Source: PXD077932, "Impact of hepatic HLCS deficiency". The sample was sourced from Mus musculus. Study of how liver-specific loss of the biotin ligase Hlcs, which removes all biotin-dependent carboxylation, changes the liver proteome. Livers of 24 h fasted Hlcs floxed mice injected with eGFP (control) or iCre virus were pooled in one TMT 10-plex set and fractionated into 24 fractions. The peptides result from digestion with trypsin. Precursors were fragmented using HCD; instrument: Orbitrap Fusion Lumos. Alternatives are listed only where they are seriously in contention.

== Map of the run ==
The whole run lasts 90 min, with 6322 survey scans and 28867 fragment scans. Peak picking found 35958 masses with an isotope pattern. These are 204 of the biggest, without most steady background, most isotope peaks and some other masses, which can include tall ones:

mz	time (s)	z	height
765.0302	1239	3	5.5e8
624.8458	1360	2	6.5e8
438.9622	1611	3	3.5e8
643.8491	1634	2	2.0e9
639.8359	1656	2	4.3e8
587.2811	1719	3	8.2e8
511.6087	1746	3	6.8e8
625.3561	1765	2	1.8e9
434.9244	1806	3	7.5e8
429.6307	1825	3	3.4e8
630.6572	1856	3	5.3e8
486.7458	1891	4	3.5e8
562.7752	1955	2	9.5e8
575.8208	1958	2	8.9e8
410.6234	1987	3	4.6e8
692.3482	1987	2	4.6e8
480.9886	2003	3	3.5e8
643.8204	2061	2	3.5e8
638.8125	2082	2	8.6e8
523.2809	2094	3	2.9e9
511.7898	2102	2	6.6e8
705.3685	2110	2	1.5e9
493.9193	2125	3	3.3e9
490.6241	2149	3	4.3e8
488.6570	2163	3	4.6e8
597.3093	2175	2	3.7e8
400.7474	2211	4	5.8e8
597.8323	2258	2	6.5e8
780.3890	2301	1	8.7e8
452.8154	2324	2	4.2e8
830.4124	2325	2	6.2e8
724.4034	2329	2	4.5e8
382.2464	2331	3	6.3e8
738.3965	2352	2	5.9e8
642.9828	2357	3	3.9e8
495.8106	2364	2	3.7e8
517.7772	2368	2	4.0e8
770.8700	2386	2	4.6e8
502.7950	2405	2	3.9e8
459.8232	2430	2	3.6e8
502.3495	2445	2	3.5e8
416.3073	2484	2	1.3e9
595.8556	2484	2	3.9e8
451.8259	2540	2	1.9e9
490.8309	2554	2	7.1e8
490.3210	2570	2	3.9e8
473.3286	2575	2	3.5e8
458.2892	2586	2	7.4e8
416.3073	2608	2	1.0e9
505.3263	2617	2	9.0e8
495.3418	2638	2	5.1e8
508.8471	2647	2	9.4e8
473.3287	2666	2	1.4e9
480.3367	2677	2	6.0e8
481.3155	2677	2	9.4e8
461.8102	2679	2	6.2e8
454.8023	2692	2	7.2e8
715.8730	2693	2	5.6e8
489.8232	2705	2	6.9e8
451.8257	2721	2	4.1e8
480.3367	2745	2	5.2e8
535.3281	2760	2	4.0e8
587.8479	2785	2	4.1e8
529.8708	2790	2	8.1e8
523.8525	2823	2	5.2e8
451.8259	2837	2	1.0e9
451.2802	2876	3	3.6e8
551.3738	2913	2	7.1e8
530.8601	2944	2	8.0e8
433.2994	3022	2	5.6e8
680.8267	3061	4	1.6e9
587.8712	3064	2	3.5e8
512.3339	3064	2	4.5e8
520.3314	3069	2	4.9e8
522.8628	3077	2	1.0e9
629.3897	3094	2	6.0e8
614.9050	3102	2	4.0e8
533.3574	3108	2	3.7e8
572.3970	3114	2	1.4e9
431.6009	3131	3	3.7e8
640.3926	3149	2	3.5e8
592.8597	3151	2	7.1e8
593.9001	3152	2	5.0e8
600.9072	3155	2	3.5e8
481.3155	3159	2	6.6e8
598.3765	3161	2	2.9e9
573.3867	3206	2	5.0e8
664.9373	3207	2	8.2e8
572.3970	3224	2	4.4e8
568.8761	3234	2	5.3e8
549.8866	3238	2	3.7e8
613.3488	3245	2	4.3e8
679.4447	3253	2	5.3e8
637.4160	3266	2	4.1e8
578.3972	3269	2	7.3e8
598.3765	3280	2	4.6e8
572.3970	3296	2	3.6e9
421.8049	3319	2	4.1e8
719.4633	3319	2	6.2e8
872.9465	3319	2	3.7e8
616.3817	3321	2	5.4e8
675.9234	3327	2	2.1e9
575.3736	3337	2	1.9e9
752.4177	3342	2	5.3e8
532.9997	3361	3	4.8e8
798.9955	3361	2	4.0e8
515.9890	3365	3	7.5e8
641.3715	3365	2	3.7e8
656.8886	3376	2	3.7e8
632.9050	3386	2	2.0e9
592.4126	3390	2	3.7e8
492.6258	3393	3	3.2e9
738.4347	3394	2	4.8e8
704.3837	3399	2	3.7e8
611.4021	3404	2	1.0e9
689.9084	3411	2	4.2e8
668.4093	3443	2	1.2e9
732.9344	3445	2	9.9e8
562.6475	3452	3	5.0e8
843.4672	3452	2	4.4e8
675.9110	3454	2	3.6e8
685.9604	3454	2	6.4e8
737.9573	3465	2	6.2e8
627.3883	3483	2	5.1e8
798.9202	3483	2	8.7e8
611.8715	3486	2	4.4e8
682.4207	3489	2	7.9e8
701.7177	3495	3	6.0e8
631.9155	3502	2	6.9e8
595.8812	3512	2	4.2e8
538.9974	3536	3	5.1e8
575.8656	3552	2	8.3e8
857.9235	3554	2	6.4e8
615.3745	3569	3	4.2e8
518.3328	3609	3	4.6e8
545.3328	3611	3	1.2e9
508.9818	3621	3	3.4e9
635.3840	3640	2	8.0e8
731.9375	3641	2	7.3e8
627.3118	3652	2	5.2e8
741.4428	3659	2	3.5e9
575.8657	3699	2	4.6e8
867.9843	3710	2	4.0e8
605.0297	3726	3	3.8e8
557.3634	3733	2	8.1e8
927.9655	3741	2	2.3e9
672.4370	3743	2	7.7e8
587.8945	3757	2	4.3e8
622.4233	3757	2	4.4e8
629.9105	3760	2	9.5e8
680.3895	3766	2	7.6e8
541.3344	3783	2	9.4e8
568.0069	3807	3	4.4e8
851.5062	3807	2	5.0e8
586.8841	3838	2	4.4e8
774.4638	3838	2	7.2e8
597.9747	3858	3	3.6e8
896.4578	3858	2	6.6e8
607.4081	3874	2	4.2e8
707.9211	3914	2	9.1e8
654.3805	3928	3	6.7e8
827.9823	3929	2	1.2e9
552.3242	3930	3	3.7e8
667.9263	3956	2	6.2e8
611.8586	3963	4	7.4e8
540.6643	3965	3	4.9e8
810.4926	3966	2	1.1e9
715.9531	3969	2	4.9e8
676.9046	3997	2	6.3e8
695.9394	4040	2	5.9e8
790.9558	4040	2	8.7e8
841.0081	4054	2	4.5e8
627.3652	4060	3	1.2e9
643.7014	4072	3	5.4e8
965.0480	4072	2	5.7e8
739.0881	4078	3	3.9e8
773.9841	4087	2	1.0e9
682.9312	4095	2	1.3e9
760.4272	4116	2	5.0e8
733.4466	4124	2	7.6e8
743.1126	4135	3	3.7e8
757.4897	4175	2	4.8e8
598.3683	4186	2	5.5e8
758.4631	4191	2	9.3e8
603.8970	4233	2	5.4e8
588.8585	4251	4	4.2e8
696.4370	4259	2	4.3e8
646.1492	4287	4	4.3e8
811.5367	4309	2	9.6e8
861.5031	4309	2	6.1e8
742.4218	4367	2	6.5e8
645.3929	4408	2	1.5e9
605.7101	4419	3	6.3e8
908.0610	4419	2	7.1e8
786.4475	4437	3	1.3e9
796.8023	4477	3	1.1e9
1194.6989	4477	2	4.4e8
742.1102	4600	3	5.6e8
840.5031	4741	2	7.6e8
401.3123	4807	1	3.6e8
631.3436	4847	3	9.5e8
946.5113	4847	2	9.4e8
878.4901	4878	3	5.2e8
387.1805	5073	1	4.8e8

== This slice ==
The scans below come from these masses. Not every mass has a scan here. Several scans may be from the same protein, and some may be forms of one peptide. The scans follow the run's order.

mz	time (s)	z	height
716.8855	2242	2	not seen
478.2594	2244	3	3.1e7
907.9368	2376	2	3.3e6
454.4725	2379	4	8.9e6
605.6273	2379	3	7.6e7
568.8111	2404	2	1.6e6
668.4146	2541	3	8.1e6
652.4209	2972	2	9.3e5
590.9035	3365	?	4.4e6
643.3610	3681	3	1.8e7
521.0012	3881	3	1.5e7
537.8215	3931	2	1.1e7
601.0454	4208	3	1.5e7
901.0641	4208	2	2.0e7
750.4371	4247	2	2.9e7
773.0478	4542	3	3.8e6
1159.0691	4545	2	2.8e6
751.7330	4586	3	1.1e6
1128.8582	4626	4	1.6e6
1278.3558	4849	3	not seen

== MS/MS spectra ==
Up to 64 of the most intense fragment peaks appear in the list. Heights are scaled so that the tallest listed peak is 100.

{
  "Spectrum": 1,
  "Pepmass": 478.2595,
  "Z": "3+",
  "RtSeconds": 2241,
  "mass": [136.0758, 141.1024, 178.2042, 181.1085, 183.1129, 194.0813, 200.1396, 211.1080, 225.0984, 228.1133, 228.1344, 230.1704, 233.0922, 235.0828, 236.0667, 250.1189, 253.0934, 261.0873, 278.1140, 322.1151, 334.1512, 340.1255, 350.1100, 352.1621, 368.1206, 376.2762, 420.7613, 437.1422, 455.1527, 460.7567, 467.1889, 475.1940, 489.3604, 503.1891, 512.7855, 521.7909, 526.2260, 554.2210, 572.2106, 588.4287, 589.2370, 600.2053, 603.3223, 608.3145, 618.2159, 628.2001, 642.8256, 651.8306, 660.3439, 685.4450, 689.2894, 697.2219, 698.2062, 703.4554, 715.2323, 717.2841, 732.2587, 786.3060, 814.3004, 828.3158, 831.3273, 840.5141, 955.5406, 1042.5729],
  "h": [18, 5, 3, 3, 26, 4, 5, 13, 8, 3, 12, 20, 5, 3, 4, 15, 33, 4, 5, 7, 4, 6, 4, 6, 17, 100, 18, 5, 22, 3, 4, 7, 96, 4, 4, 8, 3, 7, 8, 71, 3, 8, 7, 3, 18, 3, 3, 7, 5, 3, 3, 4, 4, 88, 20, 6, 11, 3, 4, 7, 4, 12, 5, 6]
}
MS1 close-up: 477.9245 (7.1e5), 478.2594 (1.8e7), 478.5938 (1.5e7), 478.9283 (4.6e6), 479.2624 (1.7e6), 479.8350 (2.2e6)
Sequence: LNYSDHDVIK[+229.1629] (prob. 99%)
Fragment assignments:
y1 +K[+229.1629]	376.28
y2 +I	489.36
y3 +V	588.43
y4 +D	703.46
y5 +H	840.51
y5^2	420.76
y6 +D	955.54
y7 +S	1042.57
y7^2	521.79
y8^2 +Y	603.32
y9^2 +N	660.34
b2 +LN	228.13
y4-18	685.45
y7-18^2	512.79
y9-17^2	651.83
b2-17	211.11
b7-17	828.32
a2	200.14
int. DH-28	225.10
int. NY-28	250.12
int. DH	253.09
int. NY	278.11
int. SDH-18	322.12
int. SDH	340.13
int. HDV	352.16
int. DHD	368.12
int. SDHD	455.15
int. DHDV	467.19
int. YSDH	503.19
imm(Y)	136.08
whole tag	230.17

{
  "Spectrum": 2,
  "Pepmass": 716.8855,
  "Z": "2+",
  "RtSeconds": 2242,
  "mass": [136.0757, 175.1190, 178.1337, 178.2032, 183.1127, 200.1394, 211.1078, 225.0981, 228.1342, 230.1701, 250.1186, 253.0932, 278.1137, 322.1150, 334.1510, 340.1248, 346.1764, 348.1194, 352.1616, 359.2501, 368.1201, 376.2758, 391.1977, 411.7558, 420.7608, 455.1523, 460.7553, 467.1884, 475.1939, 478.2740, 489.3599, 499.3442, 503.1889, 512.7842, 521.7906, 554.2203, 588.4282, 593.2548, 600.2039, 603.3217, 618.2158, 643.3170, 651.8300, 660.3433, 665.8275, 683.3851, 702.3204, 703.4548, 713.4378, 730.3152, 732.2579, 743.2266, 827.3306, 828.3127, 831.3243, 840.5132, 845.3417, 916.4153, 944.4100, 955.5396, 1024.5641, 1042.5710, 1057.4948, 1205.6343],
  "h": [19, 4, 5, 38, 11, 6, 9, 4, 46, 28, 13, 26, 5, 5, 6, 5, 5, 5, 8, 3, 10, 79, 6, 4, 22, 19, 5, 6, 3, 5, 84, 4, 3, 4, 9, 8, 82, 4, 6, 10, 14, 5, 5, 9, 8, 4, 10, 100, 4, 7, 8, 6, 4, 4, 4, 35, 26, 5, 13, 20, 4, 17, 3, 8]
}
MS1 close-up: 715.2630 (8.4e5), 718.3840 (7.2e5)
The same neutral mass as scan 1, in a different charge state and at about the same time. Shared peaks include that scan's y4, y5, y5^2, y6, y7, y7^2, y8^2 and y9^2.
Sequence: LNYSDHDVIK[+229.1629] (prob. 99%)
Fragment assignments:
y1 +K[+229.1629]	376.28
y2 +I	489.36
y3 +V	588.43
y4 +D	703.45
y5 +H	840.51
y5^2	420.76
y6 +D	955.54
y6^2	478.27
y7 +S	1042.57
y7^2	521.79
y8 +Y	1205.63
y8^2	603.32
y9^2 +N	660.34
b2 +LN	228.13
b3 +Y	391.20
b5 +SD	593.25
b6 +H	730.32
b7 +D	845.34
b8 +V	944.41
b9 +I	1057.49
y1-17	359.25
y5-18^2	411.76
y7-18	1024.56
y7-18^2	512.78
y9-17^2	651.83
b2-17	211.11
b7-18	827.33
b7-17	828.31
a2	200.14
a6	702.32
a8	916.42
int. DH-28	225.10
int. NY-28	250.12
int. DH	253.09
int. NY	278.11
int. SDH-18	322.12
int. SDH	340.12
int. HDV	352.16
int. DHD	368.12
int. SDHD	455.15
int. DHDV	467.19
int. YSDH	503.19
imm(Y)	136.08
whole tag	230.17

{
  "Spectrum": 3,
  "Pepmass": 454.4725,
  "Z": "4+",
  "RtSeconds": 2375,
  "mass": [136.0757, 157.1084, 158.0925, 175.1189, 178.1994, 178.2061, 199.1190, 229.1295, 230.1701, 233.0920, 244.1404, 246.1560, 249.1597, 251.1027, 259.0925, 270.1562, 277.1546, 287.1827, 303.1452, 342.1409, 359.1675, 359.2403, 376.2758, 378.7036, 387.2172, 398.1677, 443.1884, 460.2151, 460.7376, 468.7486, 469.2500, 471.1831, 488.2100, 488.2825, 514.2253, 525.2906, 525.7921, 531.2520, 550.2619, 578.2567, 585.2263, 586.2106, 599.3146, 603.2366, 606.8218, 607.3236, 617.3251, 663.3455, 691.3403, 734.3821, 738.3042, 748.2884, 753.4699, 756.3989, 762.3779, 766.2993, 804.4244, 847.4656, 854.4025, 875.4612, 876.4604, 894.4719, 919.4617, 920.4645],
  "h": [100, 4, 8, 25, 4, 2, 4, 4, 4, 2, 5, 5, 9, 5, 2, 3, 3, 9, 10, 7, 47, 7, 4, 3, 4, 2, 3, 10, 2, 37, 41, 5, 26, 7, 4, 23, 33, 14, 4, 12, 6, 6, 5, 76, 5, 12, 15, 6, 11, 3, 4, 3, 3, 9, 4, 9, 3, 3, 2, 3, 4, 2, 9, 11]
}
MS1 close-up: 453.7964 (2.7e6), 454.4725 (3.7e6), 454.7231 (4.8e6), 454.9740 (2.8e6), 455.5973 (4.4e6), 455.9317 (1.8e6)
Sequence: RSDEDYLYREELAR (prob. 99%)
Fragment assignments:
y1 +R	175.12
y2 +A	246.16
y3 +L	359.24
y4 +E	488.28
y5 +E	617.33
y6^2 +R	387.22
y7^2 +Y	468.75
y8^2 +L	525.29
y9^2 +Y	606.82
b2 +RS	244.14
b3 +D	359.17
b4 +E	488.21
b5 +D	603.24
b6 +Y	766.30
y1-18	157.11
y1-17	158.09
y2-17	229.13
y5-18	599.31
y6-17	756.40
y6-17^2	378.70
y7-17	919.46
b3-17	342.14
b4-17	471.18
b5-18	585.23
b5-17	586.21
b6-18	748.29
a4	460.22
a6	738.30
int. YL-28	249.16
int. EE	259.09
int. YL	277.15
int. YREE	578.26
imm(Y)	136.08
y7^2 iso1	469.25

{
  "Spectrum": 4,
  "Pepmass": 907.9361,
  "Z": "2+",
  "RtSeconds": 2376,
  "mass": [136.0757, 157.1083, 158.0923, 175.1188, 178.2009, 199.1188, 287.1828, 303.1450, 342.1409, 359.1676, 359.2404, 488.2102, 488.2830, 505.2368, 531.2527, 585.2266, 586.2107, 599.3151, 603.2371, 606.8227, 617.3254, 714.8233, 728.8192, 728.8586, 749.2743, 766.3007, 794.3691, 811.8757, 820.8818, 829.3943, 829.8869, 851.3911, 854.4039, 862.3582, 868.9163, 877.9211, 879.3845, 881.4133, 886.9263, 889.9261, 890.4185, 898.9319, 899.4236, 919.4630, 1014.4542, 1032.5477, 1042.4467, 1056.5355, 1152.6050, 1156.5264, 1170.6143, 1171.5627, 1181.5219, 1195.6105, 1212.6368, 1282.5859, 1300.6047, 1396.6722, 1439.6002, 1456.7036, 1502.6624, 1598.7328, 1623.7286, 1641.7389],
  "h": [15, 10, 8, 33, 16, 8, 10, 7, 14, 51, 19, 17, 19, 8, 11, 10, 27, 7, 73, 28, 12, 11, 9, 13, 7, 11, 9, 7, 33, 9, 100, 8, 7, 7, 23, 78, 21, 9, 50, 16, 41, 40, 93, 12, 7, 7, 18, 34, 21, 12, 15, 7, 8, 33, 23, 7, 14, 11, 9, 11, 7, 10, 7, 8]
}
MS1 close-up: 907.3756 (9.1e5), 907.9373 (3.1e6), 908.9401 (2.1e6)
Same neutral mass as scan 3, at another charge and at about the same time. Recurring here: scan 3's b4, b5, b6, y1, y3, y4, y5 and y9^2.
Sequence: RSDEDYLYREELAR (prob. 99%)
Fragment assignments:
y1 +R	175.12
y3 +LA	359.24
y4 +E	488.28
y5 +E	617.33
y9	1212.64
y9^2	606.82
y11 +ED	1456.70
y11^2	728.86
y13^2 +SD	829.89
b3 +RSD	359.17
b4 +E	488.21
b5 +D	603.24
b6 +Y	766.30
b7 +L	879.38
b8 +Y	1042.45
b11^2 +REE	728.82
b13^2 +LA	820.88
y1-18	157.11
y1-17	158.09
y5-18	599.32
y7-17	919.46
y8-17	1032.55
y9-17	1195.61
y13-17	1641.74
b3-17	342.14
b5-18	585.23
b5-17	586.21
b6-17	749.27
b7-17	862.36
b9-17	1181.52
b11-17	1439.60
b13-17	1623.73
b13-18^2	811.88
a7	851.39
a8	1014.45
precursor-18^2	898.93
precursor-17^2	899.42
imm(Y)	136.08

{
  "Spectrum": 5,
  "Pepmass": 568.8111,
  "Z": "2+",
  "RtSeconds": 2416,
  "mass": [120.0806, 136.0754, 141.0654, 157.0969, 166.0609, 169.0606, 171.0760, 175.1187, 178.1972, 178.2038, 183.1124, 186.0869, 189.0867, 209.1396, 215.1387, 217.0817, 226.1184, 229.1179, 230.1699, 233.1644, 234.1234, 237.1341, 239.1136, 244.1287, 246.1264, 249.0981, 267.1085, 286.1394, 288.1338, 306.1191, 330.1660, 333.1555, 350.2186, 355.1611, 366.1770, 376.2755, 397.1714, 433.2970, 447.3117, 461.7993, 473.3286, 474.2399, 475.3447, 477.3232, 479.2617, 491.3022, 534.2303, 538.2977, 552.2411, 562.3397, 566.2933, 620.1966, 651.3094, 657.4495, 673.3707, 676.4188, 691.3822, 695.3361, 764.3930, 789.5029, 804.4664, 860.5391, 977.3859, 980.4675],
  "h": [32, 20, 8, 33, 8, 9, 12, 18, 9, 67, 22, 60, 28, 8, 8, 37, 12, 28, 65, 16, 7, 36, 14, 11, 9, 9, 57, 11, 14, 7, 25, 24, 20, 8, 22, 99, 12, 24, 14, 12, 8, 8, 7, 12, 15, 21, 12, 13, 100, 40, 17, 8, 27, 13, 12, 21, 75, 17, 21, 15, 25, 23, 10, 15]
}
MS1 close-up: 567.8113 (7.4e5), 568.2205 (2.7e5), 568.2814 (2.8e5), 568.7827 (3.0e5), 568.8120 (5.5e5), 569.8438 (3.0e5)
Sequence: ANFIEADK[+229.1629] (prob. 99%)
Fragment assignments:
y1 +K[+229.1629]	376.28
y2 +D	491.30
y3 +A	562.34
y4 +E	691.38
y5 +I	804.47
b2 +AN	186.09
b3 +F	333.16
y4-18	673.37
b2-17	169.06
imm(F)	120.08
whole tag	230.17

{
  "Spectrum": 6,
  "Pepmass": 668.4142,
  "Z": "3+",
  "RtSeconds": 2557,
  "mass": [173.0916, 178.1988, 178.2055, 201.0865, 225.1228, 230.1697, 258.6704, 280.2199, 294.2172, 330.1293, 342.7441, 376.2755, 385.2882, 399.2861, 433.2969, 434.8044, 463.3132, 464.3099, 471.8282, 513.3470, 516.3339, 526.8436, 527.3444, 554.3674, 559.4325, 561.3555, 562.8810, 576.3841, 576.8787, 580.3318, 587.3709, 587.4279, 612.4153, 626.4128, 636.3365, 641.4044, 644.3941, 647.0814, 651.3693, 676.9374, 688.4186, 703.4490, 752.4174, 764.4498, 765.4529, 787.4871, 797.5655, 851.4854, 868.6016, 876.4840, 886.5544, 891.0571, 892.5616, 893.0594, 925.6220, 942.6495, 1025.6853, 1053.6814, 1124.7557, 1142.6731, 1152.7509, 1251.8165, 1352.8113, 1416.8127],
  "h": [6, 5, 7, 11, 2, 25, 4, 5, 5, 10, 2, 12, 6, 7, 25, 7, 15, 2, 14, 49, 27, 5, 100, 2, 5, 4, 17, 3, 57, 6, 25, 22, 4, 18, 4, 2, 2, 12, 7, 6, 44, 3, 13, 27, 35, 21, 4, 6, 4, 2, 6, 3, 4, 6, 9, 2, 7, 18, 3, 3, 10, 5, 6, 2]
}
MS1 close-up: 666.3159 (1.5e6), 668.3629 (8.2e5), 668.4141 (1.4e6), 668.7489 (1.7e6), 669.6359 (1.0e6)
Sequence: [+229.1629]-K[+229.1629]PIAGQVVTAM[+15.9949]GK[+229.1629] (prob. 99%)
Fragment assignments:
y1 +K[+229.1629]	376.28
y2 +G	433.30
y3 +M[+15.9949]	580.33
y4 +A	651.37
y5 +T	752.42
y6 +V	851.49
y12	1416.81
b1 +[+229.1629]-K[+229.1629]	587.43
b1^2	294.22
b2^2 +P	342.74
b3 +I	797.57
b3^2	399.29
b4 +A	868.60
b4^2	434.80
b5 +G	925.62
b5^2	463.31
b6 +Q	1053.68
b6^2	527.34
b7 +V	1152.75
b7^2	576.88
b8 +V	1251.82
b8^2	626.41
b9^2 +T	676.94
y3-64	516.33
y4-64	587.37
y5-64	688.42
y6-64	787.49
y7-64	886.55
y10-64	1142.67
y12-64	1352.81
b10-18^2	703.45
a1	559.43
a6	1025.69
a7	1124.76
precursor-64^3	647.08
int. TA	173.09
whole tag	230.17

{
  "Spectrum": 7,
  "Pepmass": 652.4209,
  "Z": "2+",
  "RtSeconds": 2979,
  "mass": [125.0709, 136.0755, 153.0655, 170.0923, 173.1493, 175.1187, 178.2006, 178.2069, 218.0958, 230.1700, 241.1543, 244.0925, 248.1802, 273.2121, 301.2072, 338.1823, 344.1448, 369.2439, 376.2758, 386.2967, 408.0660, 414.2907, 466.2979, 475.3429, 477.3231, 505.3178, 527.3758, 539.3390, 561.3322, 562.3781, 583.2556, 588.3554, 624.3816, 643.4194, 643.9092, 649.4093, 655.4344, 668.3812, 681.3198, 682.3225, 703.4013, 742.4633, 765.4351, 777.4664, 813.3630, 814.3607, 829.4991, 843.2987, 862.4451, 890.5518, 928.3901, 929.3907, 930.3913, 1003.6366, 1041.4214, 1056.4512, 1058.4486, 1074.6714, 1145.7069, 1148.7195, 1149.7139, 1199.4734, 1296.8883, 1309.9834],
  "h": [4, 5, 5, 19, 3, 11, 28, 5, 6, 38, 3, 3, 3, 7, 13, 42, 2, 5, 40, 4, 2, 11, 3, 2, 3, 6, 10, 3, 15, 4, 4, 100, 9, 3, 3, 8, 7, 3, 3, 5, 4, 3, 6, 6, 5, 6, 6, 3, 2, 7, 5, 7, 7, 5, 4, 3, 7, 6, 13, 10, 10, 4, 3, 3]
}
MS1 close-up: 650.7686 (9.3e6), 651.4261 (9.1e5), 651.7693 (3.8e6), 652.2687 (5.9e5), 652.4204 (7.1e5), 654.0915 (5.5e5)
Sequence: [+229.1629]-ALLQSSVK[+229.1629] (prob. 99%)
Fragment assignments:
y1 +K[+229.1629]	376.28
y2 +V	475.34
y3 +S	562.38
y4 +S	649.41
y5 +Q	777.47
y6 +L	890.55
y7 +L	1003.64
b1 +[+229.1629]-A	301.21
b2 +L	414.29
b3 +L	527.38
b4 +Q	655.43
b5 +S	742.46
b6 +S	829.50
a1	273.21
a2	386.30
precursor-18^2	643.42
precursor-17^2	643.91
whole tag	230.17

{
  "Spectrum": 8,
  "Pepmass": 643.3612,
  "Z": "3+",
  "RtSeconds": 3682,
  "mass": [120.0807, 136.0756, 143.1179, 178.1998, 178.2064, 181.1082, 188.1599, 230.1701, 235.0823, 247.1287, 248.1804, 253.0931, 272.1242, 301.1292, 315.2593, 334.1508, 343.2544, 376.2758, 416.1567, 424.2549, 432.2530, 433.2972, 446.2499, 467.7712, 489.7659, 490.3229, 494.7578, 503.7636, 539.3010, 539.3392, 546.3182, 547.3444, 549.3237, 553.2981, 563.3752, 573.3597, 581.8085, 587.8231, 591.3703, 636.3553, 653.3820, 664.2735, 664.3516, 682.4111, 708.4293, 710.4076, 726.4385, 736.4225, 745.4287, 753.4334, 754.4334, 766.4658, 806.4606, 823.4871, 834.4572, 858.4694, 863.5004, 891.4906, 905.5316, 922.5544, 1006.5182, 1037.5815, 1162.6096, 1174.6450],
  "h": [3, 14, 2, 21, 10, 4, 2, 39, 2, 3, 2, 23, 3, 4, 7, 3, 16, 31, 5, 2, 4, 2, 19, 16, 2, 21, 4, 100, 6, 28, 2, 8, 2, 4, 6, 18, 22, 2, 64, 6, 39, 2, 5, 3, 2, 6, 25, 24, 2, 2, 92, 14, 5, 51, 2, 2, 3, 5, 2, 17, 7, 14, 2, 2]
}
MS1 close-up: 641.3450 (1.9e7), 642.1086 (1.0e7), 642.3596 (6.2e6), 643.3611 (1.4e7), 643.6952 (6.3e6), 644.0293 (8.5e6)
Sequence: [+229.1629]-IFTYHDVGLNYK[+229.1629] (prob. 99%)
Fragment assignments:
y1 +K[+229.1629]	376.28
y2 +Y	539.34
y3 +N	653.38
y4 +L	766.47
y5 +G	823.49
y6 +V	922.55
y7 +D	1037.58
y8 +H	1174.65
y8^2	587.82
b1 +[+229.1629]-I	343.25
b2 +F	490.32
b3 +T	591.37
b4 +Y	754.43
b5 +H	891.49
b5^2	446.25
b6 +D	1006.52
b6^2	503.76
b7^2 +V	553.30
b8 +G	1162.61
b8^2	581.81
y3-17	636.36
y5-17	806.46
y6-17	905.53
b3-18	573.36
b4-18	736.42
b6-18^2	494.76
a1	315.26
a3	563.38
a4	726.44
a5	863.50
int. HD	253.09
int. DVG	272.12
int. YH	301.13
int. YHD	416.16
imm(F)	120.08
imm(Y)	136.08
whole tag	230.17

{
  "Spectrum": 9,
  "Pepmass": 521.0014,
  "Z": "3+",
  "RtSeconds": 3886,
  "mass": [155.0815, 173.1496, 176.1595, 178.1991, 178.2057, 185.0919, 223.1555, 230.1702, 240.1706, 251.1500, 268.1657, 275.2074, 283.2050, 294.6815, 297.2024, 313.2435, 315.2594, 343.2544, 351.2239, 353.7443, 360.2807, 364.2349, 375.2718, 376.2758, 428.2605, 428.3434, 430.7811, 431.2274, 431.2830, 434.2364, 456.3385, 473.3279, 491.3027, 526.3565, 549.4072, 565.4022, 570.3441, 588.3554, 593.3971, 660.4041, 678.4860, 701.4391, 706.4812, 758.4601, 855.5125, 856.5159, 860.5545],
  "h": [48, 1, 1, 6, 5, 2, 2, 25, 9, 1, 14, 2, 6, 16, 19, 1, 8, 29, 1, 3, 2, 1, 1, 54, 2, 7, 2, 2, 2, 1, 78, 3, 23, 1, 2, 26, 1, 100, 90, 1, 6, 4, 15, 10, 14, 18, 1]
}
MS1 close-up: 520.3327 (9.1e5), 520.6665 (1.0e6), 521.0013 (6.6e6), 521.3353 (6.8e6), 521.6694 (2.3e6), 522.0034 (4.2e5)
Sequence: [+229.1629]-LLHIPGLPDK[+229.1629] (prob. 99%)
Fragment assignments:
y1 +K[+229.1629]	376.28
y2 +D	491.30
y3 +P	588.36
y3^2	294.68
y4 +L	701.44
y4^2	351.22
y5 +G	758.46
y6 +P	855.51
y6^2	428.26
b1 +[+229.1629]-L	343.25
b2 +L	456.34
b3 +H	593.40
b3^2	297.20
b4 +I	706.48
b4^2	353.74
b6 +PG	860.55
b6^2	430.78
y3-18	570.34
a1	315.26
a2	428.34
a3	565.40
a4	678.49
int. PG	155.08
int. LH-28	223.16
int. LH	251.15
int. IPG	268.17
int. LHI	364.23
whole tag	230.17

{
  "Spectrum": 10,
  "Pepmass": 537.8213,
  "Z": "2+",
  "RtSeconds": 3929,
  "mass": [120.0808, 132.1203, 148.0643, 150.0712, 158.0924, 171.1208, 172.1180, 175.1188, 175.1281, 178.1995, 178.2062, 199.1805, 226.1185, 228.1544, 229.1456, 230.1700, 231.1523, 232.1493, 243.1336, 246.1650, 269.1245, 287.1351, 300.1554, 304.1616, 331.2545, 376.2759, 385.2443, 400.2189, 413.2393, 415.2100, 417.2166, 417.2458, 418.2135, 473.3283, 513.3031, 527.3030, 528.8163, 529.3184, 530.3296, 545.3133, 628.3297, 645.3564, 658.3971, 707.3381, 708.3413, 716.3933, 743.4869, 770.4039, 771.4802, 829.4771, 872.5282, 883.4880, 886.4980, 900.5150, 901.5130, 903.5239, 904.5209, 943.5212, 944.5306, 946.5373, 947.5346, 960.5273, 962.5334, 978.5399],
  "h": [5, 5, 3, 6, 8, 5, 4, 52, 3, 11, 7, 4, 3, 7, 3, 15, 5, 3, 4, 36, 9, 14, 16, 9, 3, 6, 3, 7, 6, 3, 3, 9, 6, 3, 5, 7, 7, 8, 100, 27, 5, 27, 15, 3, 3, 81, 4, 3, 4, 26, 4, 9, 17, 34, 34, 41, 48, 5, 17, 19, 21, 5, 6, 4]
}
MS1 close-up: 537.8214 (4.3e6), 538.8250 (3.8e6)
Sequence: [+229.1629]-ISDLIER (prob. 99%)
Fragment assignments:
y1 +R	175.12
y2 +E	304.16
y3 +I	417.25
y4 +L	530.33
y5 +D	645.36
b3 +[+229.1629]-ISD	545.31
b4 +L	658.40
b5 +I	771.48
y1-17	158.09
y2-17	287.14
y3-17	400.22
y4-17	513.30
y5-17	628.33
b3-18	527.30
a5	743.49
precursor-18^2	528.82
whole tag	230.17
precursor-18^2 iso1	529.32

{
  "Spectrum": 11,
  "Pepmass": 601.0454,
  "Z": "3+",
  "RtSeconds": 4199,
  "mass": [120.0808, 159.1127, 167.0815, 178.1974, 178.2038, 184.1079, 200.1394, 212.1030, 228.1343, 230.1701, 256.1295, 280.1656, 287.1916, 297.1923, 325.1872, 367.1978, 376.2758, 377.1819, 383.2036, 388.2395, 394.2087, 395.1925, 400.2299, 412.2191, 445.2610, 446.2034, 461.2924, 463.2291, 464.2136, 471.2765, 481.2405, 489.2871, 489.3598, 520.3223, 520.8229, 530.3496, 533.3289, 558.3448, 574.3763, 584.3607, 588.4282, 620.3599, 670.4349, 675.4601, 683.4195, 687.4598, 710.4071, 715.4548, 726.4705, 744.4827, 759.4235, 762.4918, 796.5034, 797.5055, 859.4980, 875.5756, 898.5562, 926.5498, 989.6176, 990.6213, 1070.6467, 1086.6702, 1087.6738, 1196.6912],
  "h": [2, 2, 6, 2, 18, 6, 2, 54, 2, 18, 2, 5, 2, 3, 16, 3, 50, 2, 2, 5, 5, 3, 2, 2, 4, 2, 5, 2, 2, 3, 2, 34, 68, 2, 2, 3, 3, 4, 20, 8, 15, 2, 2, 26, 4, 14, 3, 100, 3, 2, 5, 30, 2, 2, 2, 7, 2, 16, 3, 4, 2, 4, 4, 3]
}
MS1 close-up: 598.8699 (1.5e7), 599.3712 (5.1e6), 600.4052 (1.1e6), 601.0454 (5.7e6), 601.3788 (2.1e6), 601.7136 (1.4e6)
Sequence: [+229.1629]-GTTLIPNLSSVLK[+229.1629] (prob. 99%)
Fragment assignments:
y1 +K[+229.1629]	376.28
y2 +L	489.36
y3 +V	588.43
y4 +S	675.46
y5 +S	762.49
y6 +L	875.58
y7 +N	989.62
y8 +P	1086.67
b1 +[+229.1629]-G	287.19
b2 +T	388.24
b3 +T	489.29
b5 +LI	715.45
b7 +PN	926.55
y5-18	744.48
b3-18	471.28
b4-18	584.36
a3	461.29
a5	687.46
a7	898.56
int. PN-28	184.11
int. NL-28	200.14
int. PN	212.10
int. NL	228.13
int. IPN	325.19
int. PNLS	412.22
whole tag	230.17
y7 iso1	990.62
y8 iso1	1087.67

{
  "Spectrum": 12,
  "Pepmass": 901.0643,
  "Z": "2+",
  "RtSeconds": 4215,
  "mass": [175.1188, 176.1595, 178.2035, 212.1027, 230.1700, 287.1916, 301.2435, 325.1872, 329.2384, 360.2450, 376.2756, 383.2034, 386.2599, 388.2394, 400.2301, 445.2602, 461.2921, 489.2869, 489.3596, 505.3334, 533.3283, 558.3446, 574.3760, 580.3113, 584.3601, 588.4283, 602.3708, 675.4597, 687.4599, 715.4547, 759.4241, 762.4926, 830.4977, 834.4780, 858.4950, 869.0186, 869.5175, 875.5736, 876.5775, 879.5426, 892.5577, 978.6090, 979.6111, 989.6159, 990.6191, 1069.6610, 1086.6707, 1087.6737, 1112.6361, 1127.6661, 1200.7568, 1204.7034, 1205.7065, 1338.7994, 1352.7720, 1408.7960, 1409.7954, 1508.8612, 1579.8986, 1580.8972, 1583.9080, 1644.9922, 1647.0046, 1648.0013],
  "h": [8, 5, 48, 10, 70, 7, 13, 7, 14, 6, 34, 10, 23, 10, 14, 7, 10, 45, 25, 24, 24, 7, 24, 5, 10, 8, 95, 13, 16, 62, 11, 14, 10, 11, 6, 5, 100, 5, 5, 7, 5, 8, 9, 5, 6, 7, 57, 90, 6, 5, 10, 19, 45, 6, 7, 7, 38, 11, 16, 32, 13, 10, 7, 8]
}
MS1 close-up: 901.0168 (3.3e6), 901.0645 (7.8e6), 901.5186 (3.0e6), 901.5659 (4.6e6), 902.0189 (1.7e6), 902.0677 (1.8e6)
Same neutral mass as scan 11, in a different charge state and at about the same time. Recurring here: that scan's y1, y2, y3, y4, y5, y6, y7 and y8.
Sequence: [+229.1629]-GTTLIPNLSSVLK[+229.1629] (prob. 99%)
Fragment assignments:
y1 +K[+229.1629]	376.28
y2 +L	489.36
y3 +V	588.43
y4 +S	675.46
y5 +S	762.49
y6 +L	875.57
y7 +N	989.62
y8 +P	1086.67
b1 +[+229.1629]-G	287.19
b2 +T	388.24
b3 +T	489.29
b4 +L	602.37
b5 +I	715.45
b4-18	584.36
a2	360.25
a3	461.29
a4	574.38
a5	687.46
precursor-17^2	892.56
int. IPN	325.19
whole tag	230.17
y6 iso1	876.58
y7 iso1	990.62

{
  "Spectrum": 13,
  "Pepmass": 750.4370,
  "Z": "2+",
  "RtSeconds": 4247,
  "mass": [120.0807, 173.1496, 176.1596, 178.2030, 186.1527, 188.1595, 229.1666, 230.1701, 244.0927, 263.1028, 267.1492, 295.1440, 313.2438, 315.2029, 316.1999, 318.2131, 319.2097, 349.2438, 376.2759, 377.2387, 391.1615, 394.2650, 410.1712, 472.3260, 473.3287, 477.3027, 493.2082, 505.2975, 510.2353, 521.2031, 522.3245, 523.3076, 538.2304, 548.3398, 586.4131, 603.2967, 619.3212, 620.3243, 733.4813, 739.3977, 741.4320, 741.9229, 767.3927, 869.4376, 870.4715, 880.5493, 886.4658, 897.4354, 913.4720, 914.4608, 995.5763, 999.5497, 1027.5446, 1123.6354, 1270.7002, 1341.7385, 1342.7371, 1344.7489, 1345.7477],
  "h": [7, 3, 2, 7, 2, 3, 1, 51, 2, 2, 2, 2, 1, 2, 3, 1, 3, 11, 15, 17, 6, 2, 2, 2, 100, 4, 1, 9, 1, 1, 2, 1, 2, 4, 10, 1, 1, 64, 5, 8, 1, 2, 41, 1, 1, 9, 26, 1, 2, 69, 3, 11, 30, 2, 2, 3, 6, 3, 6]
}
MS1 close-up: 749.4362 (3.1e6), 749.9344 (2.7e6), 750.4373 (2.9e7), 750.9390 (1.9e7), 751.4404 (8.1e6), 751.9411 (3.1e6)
Sequence: [+229.1629]-FQDFFIPK[+229.1629] (prob. 99%)
Fragment assignments:
y1 +K[+229.1629]	376.28
y2 +P	473.33
y3 +I	586.41
y4 +F	733.48
y5 +F	880.55
y6 +D	995.58
y7 +Q	1123.64
b1 +[+229.1629]-F	377.24
b2 +Q	505.30
b3 +D	620.32
b4 +F	767.39
b5 +F	914.46
b6 +I	1027.54
b3-17	603.30
b5-17	897.44
a1	349.24
a2	477.30
a4	739.40
a5	886.47
a6	999.55
precursor-18^2	741.43
precursor-17^2	741.92
int. QD	244.09
int. DF	263.10
int. FF-28	267.15
int. FF	295.14
int. QDF	391.16
int. DFF	410.17
int. QDFF	538.23
imm(F)	120.08
whole tag	230.17

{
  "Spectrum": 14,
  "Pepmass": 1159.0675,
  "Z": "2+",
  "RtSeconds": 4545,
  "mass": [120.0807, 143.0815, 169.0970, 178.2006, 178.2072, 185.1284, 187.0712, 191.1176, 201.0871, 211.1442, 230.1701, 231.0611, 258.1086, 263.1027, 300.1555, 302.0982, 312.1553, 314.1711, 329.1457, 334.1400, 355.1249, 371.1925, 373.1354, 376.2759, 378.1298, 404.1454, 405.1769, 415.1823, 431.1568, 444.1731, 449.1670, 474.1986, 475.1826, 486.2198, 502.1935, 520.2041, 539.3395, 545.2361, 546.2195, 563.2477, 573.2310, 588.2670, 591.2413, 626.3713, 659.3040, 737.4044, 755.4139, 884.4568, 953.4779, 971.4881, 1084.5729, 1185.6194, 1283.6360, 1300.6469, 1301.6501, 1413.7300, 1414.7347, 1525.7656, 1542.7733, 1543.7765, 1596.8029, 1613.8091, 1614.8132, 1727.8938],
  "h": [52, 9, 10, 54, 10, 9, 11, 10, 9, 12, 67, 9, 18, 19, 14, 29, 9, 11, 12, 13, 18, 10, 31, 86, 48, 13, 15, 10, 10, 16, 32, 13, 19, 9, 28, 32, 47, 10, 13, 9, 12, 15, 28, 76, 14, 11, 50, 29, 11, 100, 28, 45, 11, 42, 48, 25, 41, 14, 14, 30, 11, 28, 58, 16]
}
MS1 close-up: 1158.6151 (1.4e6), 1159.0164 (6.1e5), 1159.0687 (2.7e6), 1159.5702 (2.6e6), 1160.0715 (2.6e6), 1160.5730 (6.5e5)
Sequence: AAFDDAIAELDTLSEESYK[+229.1629] (prob. 99%)
Fragment assignments:
y1 +K[+229.1629]	376.28
y2 +Y	539.34
y3 +S	626.37
y4 +E	755.41
y5 +E	884.46
y6 +S	971.49
y7 +L	1084.57
y8 +T	1185.62
y9 +D	1300.65
y10 +L	1413.73
y11 +E	1542.77
y12 +A	1613.81
b2 +AA	143.08
b4 +FD	405.18
b5 +D	520.20
b6 +A	591.24
y4-18	737.40
y6-18	953.48
b5-18	502.19
b6-18	573.23
a6	563.25
int. AI	185.13
int. DA	187.07
int. AE	201.09
int. DD	231.06
int. FD	263.10
int. DAI	300.16
int. DDA	302.10
int. IAE	314.17
int. AFD	334.14
int. DAIA	371.19
int. FDD	378.13
int. DDAI	415.18
int. AFDD	449.17
imm(F)	120.08
whole tag	230.17
y9 iso1	1301.65
y10 iso1	1414.73

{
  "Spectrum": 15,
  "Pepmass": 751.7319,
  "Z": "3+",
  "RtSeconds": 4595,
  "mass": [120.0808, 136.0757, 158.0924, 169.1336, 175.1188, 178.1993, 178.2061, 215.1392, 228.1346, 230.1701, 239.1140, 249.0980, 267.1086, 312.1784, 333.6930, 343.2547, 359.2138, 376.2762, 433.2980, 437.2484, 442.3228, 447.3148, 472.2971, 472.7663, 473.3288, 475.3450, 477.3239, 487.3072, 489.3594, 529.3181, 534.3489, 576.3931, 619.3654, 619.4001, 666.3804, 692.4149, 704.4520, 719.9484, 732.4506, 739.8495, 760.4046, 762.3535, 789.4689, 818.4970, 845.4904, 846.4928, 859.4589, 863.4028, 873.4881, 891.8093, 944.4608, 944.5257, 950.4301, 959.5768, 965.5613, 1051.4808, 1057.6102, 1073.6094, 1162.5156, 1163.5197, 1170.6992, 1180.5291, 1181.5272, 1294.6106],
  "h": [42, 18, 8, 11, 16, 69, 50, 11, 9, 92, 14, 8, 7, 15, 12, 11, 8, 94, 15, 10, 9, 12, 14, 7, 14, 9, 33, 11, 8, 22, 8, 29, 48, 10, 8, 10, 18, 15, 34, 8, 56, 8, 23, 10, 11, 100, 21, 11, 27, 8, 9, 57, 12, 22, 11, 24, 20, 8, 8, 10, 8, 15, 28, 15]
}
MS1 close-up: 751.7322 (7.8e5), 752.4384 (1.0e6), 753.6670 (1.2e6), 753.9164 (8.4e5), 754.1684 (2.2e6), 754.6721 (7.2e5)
Sequence: [+229.1629]-EIFLNILETSTSSFEHR selected as M+1 (prob. 99%)
Fragment assignments:
y1 +R	175.12
y2 +H	312.18
y6	762.35
y7 +T	863.40
y8 +S	950.43
y9 +T	1051.48
y10 +E	1180.53
b1 +[+229.1629]-E	359.21
b2 +I	472.30
b3 +F	619.37
b4 +L	732.45
b5 +N	846.49
b6 +I	959.58
y1-17	158.09
y10-18	1162.52
a4	704.45
a5	818.50
imm(F)	120.08
whole tag	230.17
y10-18 iso1	1163.52
y10 iso1	1181.53

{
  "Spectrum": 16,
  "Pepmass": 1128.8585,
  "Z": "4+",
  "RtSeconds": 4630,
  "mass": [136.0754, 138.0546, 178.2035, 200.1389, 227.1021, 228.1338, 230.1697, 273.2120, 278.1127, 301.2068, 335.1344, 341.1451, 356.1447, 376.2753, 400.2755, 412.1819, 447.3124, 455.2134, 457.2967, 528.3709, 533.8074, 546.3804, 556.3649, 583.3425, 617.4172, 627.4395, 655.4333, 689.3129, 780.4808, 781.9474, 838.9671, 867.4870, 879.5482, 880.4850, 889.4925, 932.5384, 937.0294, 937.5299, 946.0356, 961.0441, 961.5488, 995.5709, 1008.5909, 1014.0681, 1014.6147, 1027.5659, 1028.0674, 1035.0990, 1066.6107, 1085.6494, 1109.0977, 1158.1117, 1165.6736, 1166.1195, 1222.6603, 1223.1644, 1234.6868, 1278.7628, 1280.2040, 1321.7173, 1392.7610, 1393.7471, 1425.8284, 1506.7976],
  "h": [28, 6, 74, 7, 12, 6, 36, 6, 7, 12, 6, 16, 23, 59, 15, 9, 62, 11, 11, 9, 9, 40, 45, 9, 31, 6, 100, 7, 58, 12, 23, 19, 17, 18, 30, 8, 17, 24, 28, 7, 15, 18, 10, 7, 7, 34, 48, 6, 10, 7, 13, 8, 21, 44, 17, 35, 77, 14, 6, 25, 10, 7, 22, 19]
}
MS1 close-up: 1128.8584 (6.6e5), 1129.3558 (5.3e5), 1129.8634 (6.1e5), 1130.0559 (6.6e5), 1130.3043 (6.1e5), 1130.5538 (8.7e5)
Sequence: [+229.1629]-AVGVVPQDAVLFHNTIYYNLLYGNINASPEEVYAVAK[+229.1629] selected as M+2 (prob. 98%)
Fragment assignments:
y1 +K[+229.1629]	376.28
y2 +A	447.31
y3 +V	546.38
y4 +A	617.42
y5 +Y	780.48
y6 +V	879.55
y7 +E	1008.59
y9 +PE	1234.69
y10 +S	1321.72
y11 +A	1392.76
y12 +N	1506.80
b1 +[+229.1629]-A	301.21
b2 +V	400.28
b3 +G	457.30
b4 +V	556.36
b5 +V	655.43
b8 +PQD	995.57
b9 +A	1066.61
b10 +V	1165.67
b11 +L	1278.76
b12 +F	1425.83
b13^2 +H	781.95
b14^2 +N	838.97
b15^2 +T	889.49
b16^2 +I	946.04
b17^2 +Y	1027.57
b18^2 +Y	1109.10
b19^2 +N	1166.12
b20^2 +L	1222.66
y3-18	528.37
b15-18^2	880.49
b16-18^2	937.03
b16-17^2	937.53
a1	273.21
a5	627.44
int. NL-28	200.14
int. PE	227.10
int. NL	228.13
int. YN	278.11
int. YGN	335.13
int. PQD	341.15
int. PEE	356.14
int. PQDA	412.18
int. PEEV	455.21
int. PEEVYA	689.31
imm(Y)	136.08
whole tag	230.17
b17^2 iso1	1028.07
b20^2 iso1	1223.16

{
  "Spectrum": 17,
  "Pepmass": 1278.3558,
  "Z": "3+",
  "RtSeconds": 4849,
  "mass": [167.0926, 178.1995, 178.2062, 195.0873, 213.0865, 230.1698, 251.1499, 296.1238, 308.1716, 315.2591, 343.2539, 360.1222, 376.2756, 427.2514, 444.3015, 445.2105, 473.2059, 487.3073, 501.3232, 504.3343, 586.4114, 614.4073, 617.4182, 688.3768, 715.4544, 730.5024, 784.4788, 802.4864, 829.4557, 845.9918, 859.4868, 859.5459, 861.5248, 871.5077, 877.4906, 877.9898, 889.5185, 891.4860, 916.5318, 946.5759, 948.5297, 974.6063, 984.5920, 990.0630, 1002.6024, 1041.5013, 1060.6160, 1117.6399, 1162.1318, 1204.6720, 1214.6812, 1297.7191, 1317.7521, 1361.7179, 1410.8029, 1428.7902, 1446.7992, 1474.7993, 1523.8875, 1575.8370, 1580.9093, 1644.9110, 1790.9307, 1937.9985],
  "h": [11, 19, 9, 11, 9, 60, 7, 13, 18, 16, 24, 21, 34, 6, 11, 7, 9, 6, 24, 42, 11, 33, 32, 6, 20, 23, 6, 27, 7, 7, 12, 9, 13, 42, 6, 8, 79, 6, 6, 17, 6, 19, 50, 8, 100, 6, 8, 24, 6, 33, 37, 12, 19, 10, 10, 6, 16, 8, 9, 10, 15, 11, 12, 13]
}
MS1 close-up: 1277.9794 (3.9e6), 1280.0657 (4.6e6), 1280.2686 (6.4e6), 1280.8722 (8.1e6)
Sequence: [+229.1629]-LTGLTSSIPDM[+15.9949]ILGHLFSQEELSGNSELIQK[+229.1629] selected as M+1 (prob. 99%)
Fragment assignments:
y1 +K[+229.1629]	376.28
y2 +Q	504.33
y3 +I	617.42
y4 +L	730.50
y5 +E	859.55
y6 +S	946.58
y7 +N	1060.62
y8 +G	1117.64
y9 +S	1204.67
y10 +L	1317.75
y11 +E	1446.80
y12 +E	1575.84
y14 +SQ	1790.93
y15 +F	1938.00
b1 +[+229.1629]-L	343.25
b2 +T	444.30
b3 +G	501.32
b4 +L	614.41
b5 +T	715.45
b6 +S	802.49
b7 +S	889.52
b8 +I	1002.60
b10 +PD	1214.68
b11 +M[+15.9949]	1361.72
b12 +I	1474.80
b14 +LG	1644.91
b15^2 +H	891.49
y2-17	487.31
y11-18	1428.79
b6-18	784.48
b7-18	871.51
b8-18	984.59
b11-64	1297.72
b12-64	1410.80
b13-64	1523.89
b14-64	1580.91
a1	315.26
a4	586.41
a7	861.52
a8	974.61
int. GH-28	167.09
int. GH	195.09
int. PD	213.09
int. HL	251.15
int. LGH	308.17
int. PDM[+15.9949]	360.12
int. IPDM[+15.9949]	473.21
whole tag	230.17

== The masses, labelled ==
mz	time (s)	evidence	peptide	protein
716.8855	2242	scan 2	LNYSDHDVIK[+229.1629]	Ap2m1
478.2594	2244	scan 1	LNYSDHDVIK[+229.1629]	Ap2m1
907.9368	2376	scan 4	RSDEDYLYREELAR	Por
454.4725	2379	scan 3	RSDEDYLYREELAR	Por
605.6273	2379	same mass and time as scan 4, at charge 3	RSDEDYLYREELAR	Por
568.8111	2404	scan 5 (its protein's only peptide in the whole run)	ANFIEADK[+229.1629]	Arfgef2 (rests on one peptide)
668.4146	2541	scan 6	[+229.1629]-K[+229.1629]PIAGQVVTAM[+15.9949]GK[+229.1629]	Pxn
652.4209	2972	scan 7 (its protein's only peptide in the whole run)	[+229.1629]-ALLQSSVK[+229.1629]	Ccdc91 (rests on one peptide)
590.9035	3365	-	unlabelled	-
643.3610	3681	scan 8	[+229.1629]-IFTYHDVGLNYK[+229.1629]	Ndrg2
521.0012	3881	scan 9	[+229.1629]-LLHIPGLPDK[+229.1629]	Cyp2d26
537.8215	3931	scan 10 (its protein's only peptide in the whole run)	[+229.1629]-ISDLIER	Fkbp15 (rests on one peptide)
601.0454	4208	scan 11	[+229.1629]-GTTLIPNLSSVLK[+229.1629]	Cyp2d26
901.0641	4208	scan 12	[+229.1629]-GTTLIPNLSSVLK[+229.1629]	Cyp2d26
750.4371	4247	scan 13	[+229.1629]-FQDFFIPK[+229.1629]	Cyp2d26
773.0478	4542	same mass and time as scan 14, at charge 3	AAFDDAIAELDTLSEESYK[+229.1629]	Ywhae
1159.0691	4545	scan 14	AAFDDAIAELDTLSEESYK[+229.1629]	Ywhae
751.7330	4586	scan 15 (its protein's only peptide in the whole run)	[+229.1629]-EIFLNILETSTSSFEHR selected as M+1	Arfgef2 (rests on one peptide)
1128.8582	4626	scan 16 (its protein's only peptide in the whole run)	[+229.1629]-AVGVVPQDAVLFHNTIYYNLLYGNINASPEEVYAVAK[+229.1629] selected as M+2	Abcb7 (rests on one peptide)
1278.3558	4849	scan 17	[+229.1629]-LTGLTSSIPDM[+15.9949]ILGHLFSQEELSGNSELIQK[+229.1629] selected as M+1	Ndrg2

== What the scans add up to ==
- Scans 5 and 15: 2 peptides of Brefeldin A-inhibited guanine nucleotide-exchange protein 2 (Arfgef2, A2A5R2). These scans cover residues 60-67 and 487-503 of its 1792 residues.
- Scans 8 and 17: 2 peptides of Protein NDRG2 (Ndrg2, Q9QYG0). These scans cover residues 65-76 and 186-216 of its 371 residues.
- Scans 9, 11, 12 and 13: 3 peptides of Cytochrome P450 2D26 (Cyp2d26, Q8CIM7). These scans cover residues 233-242 and 387-407 of its 500 residues.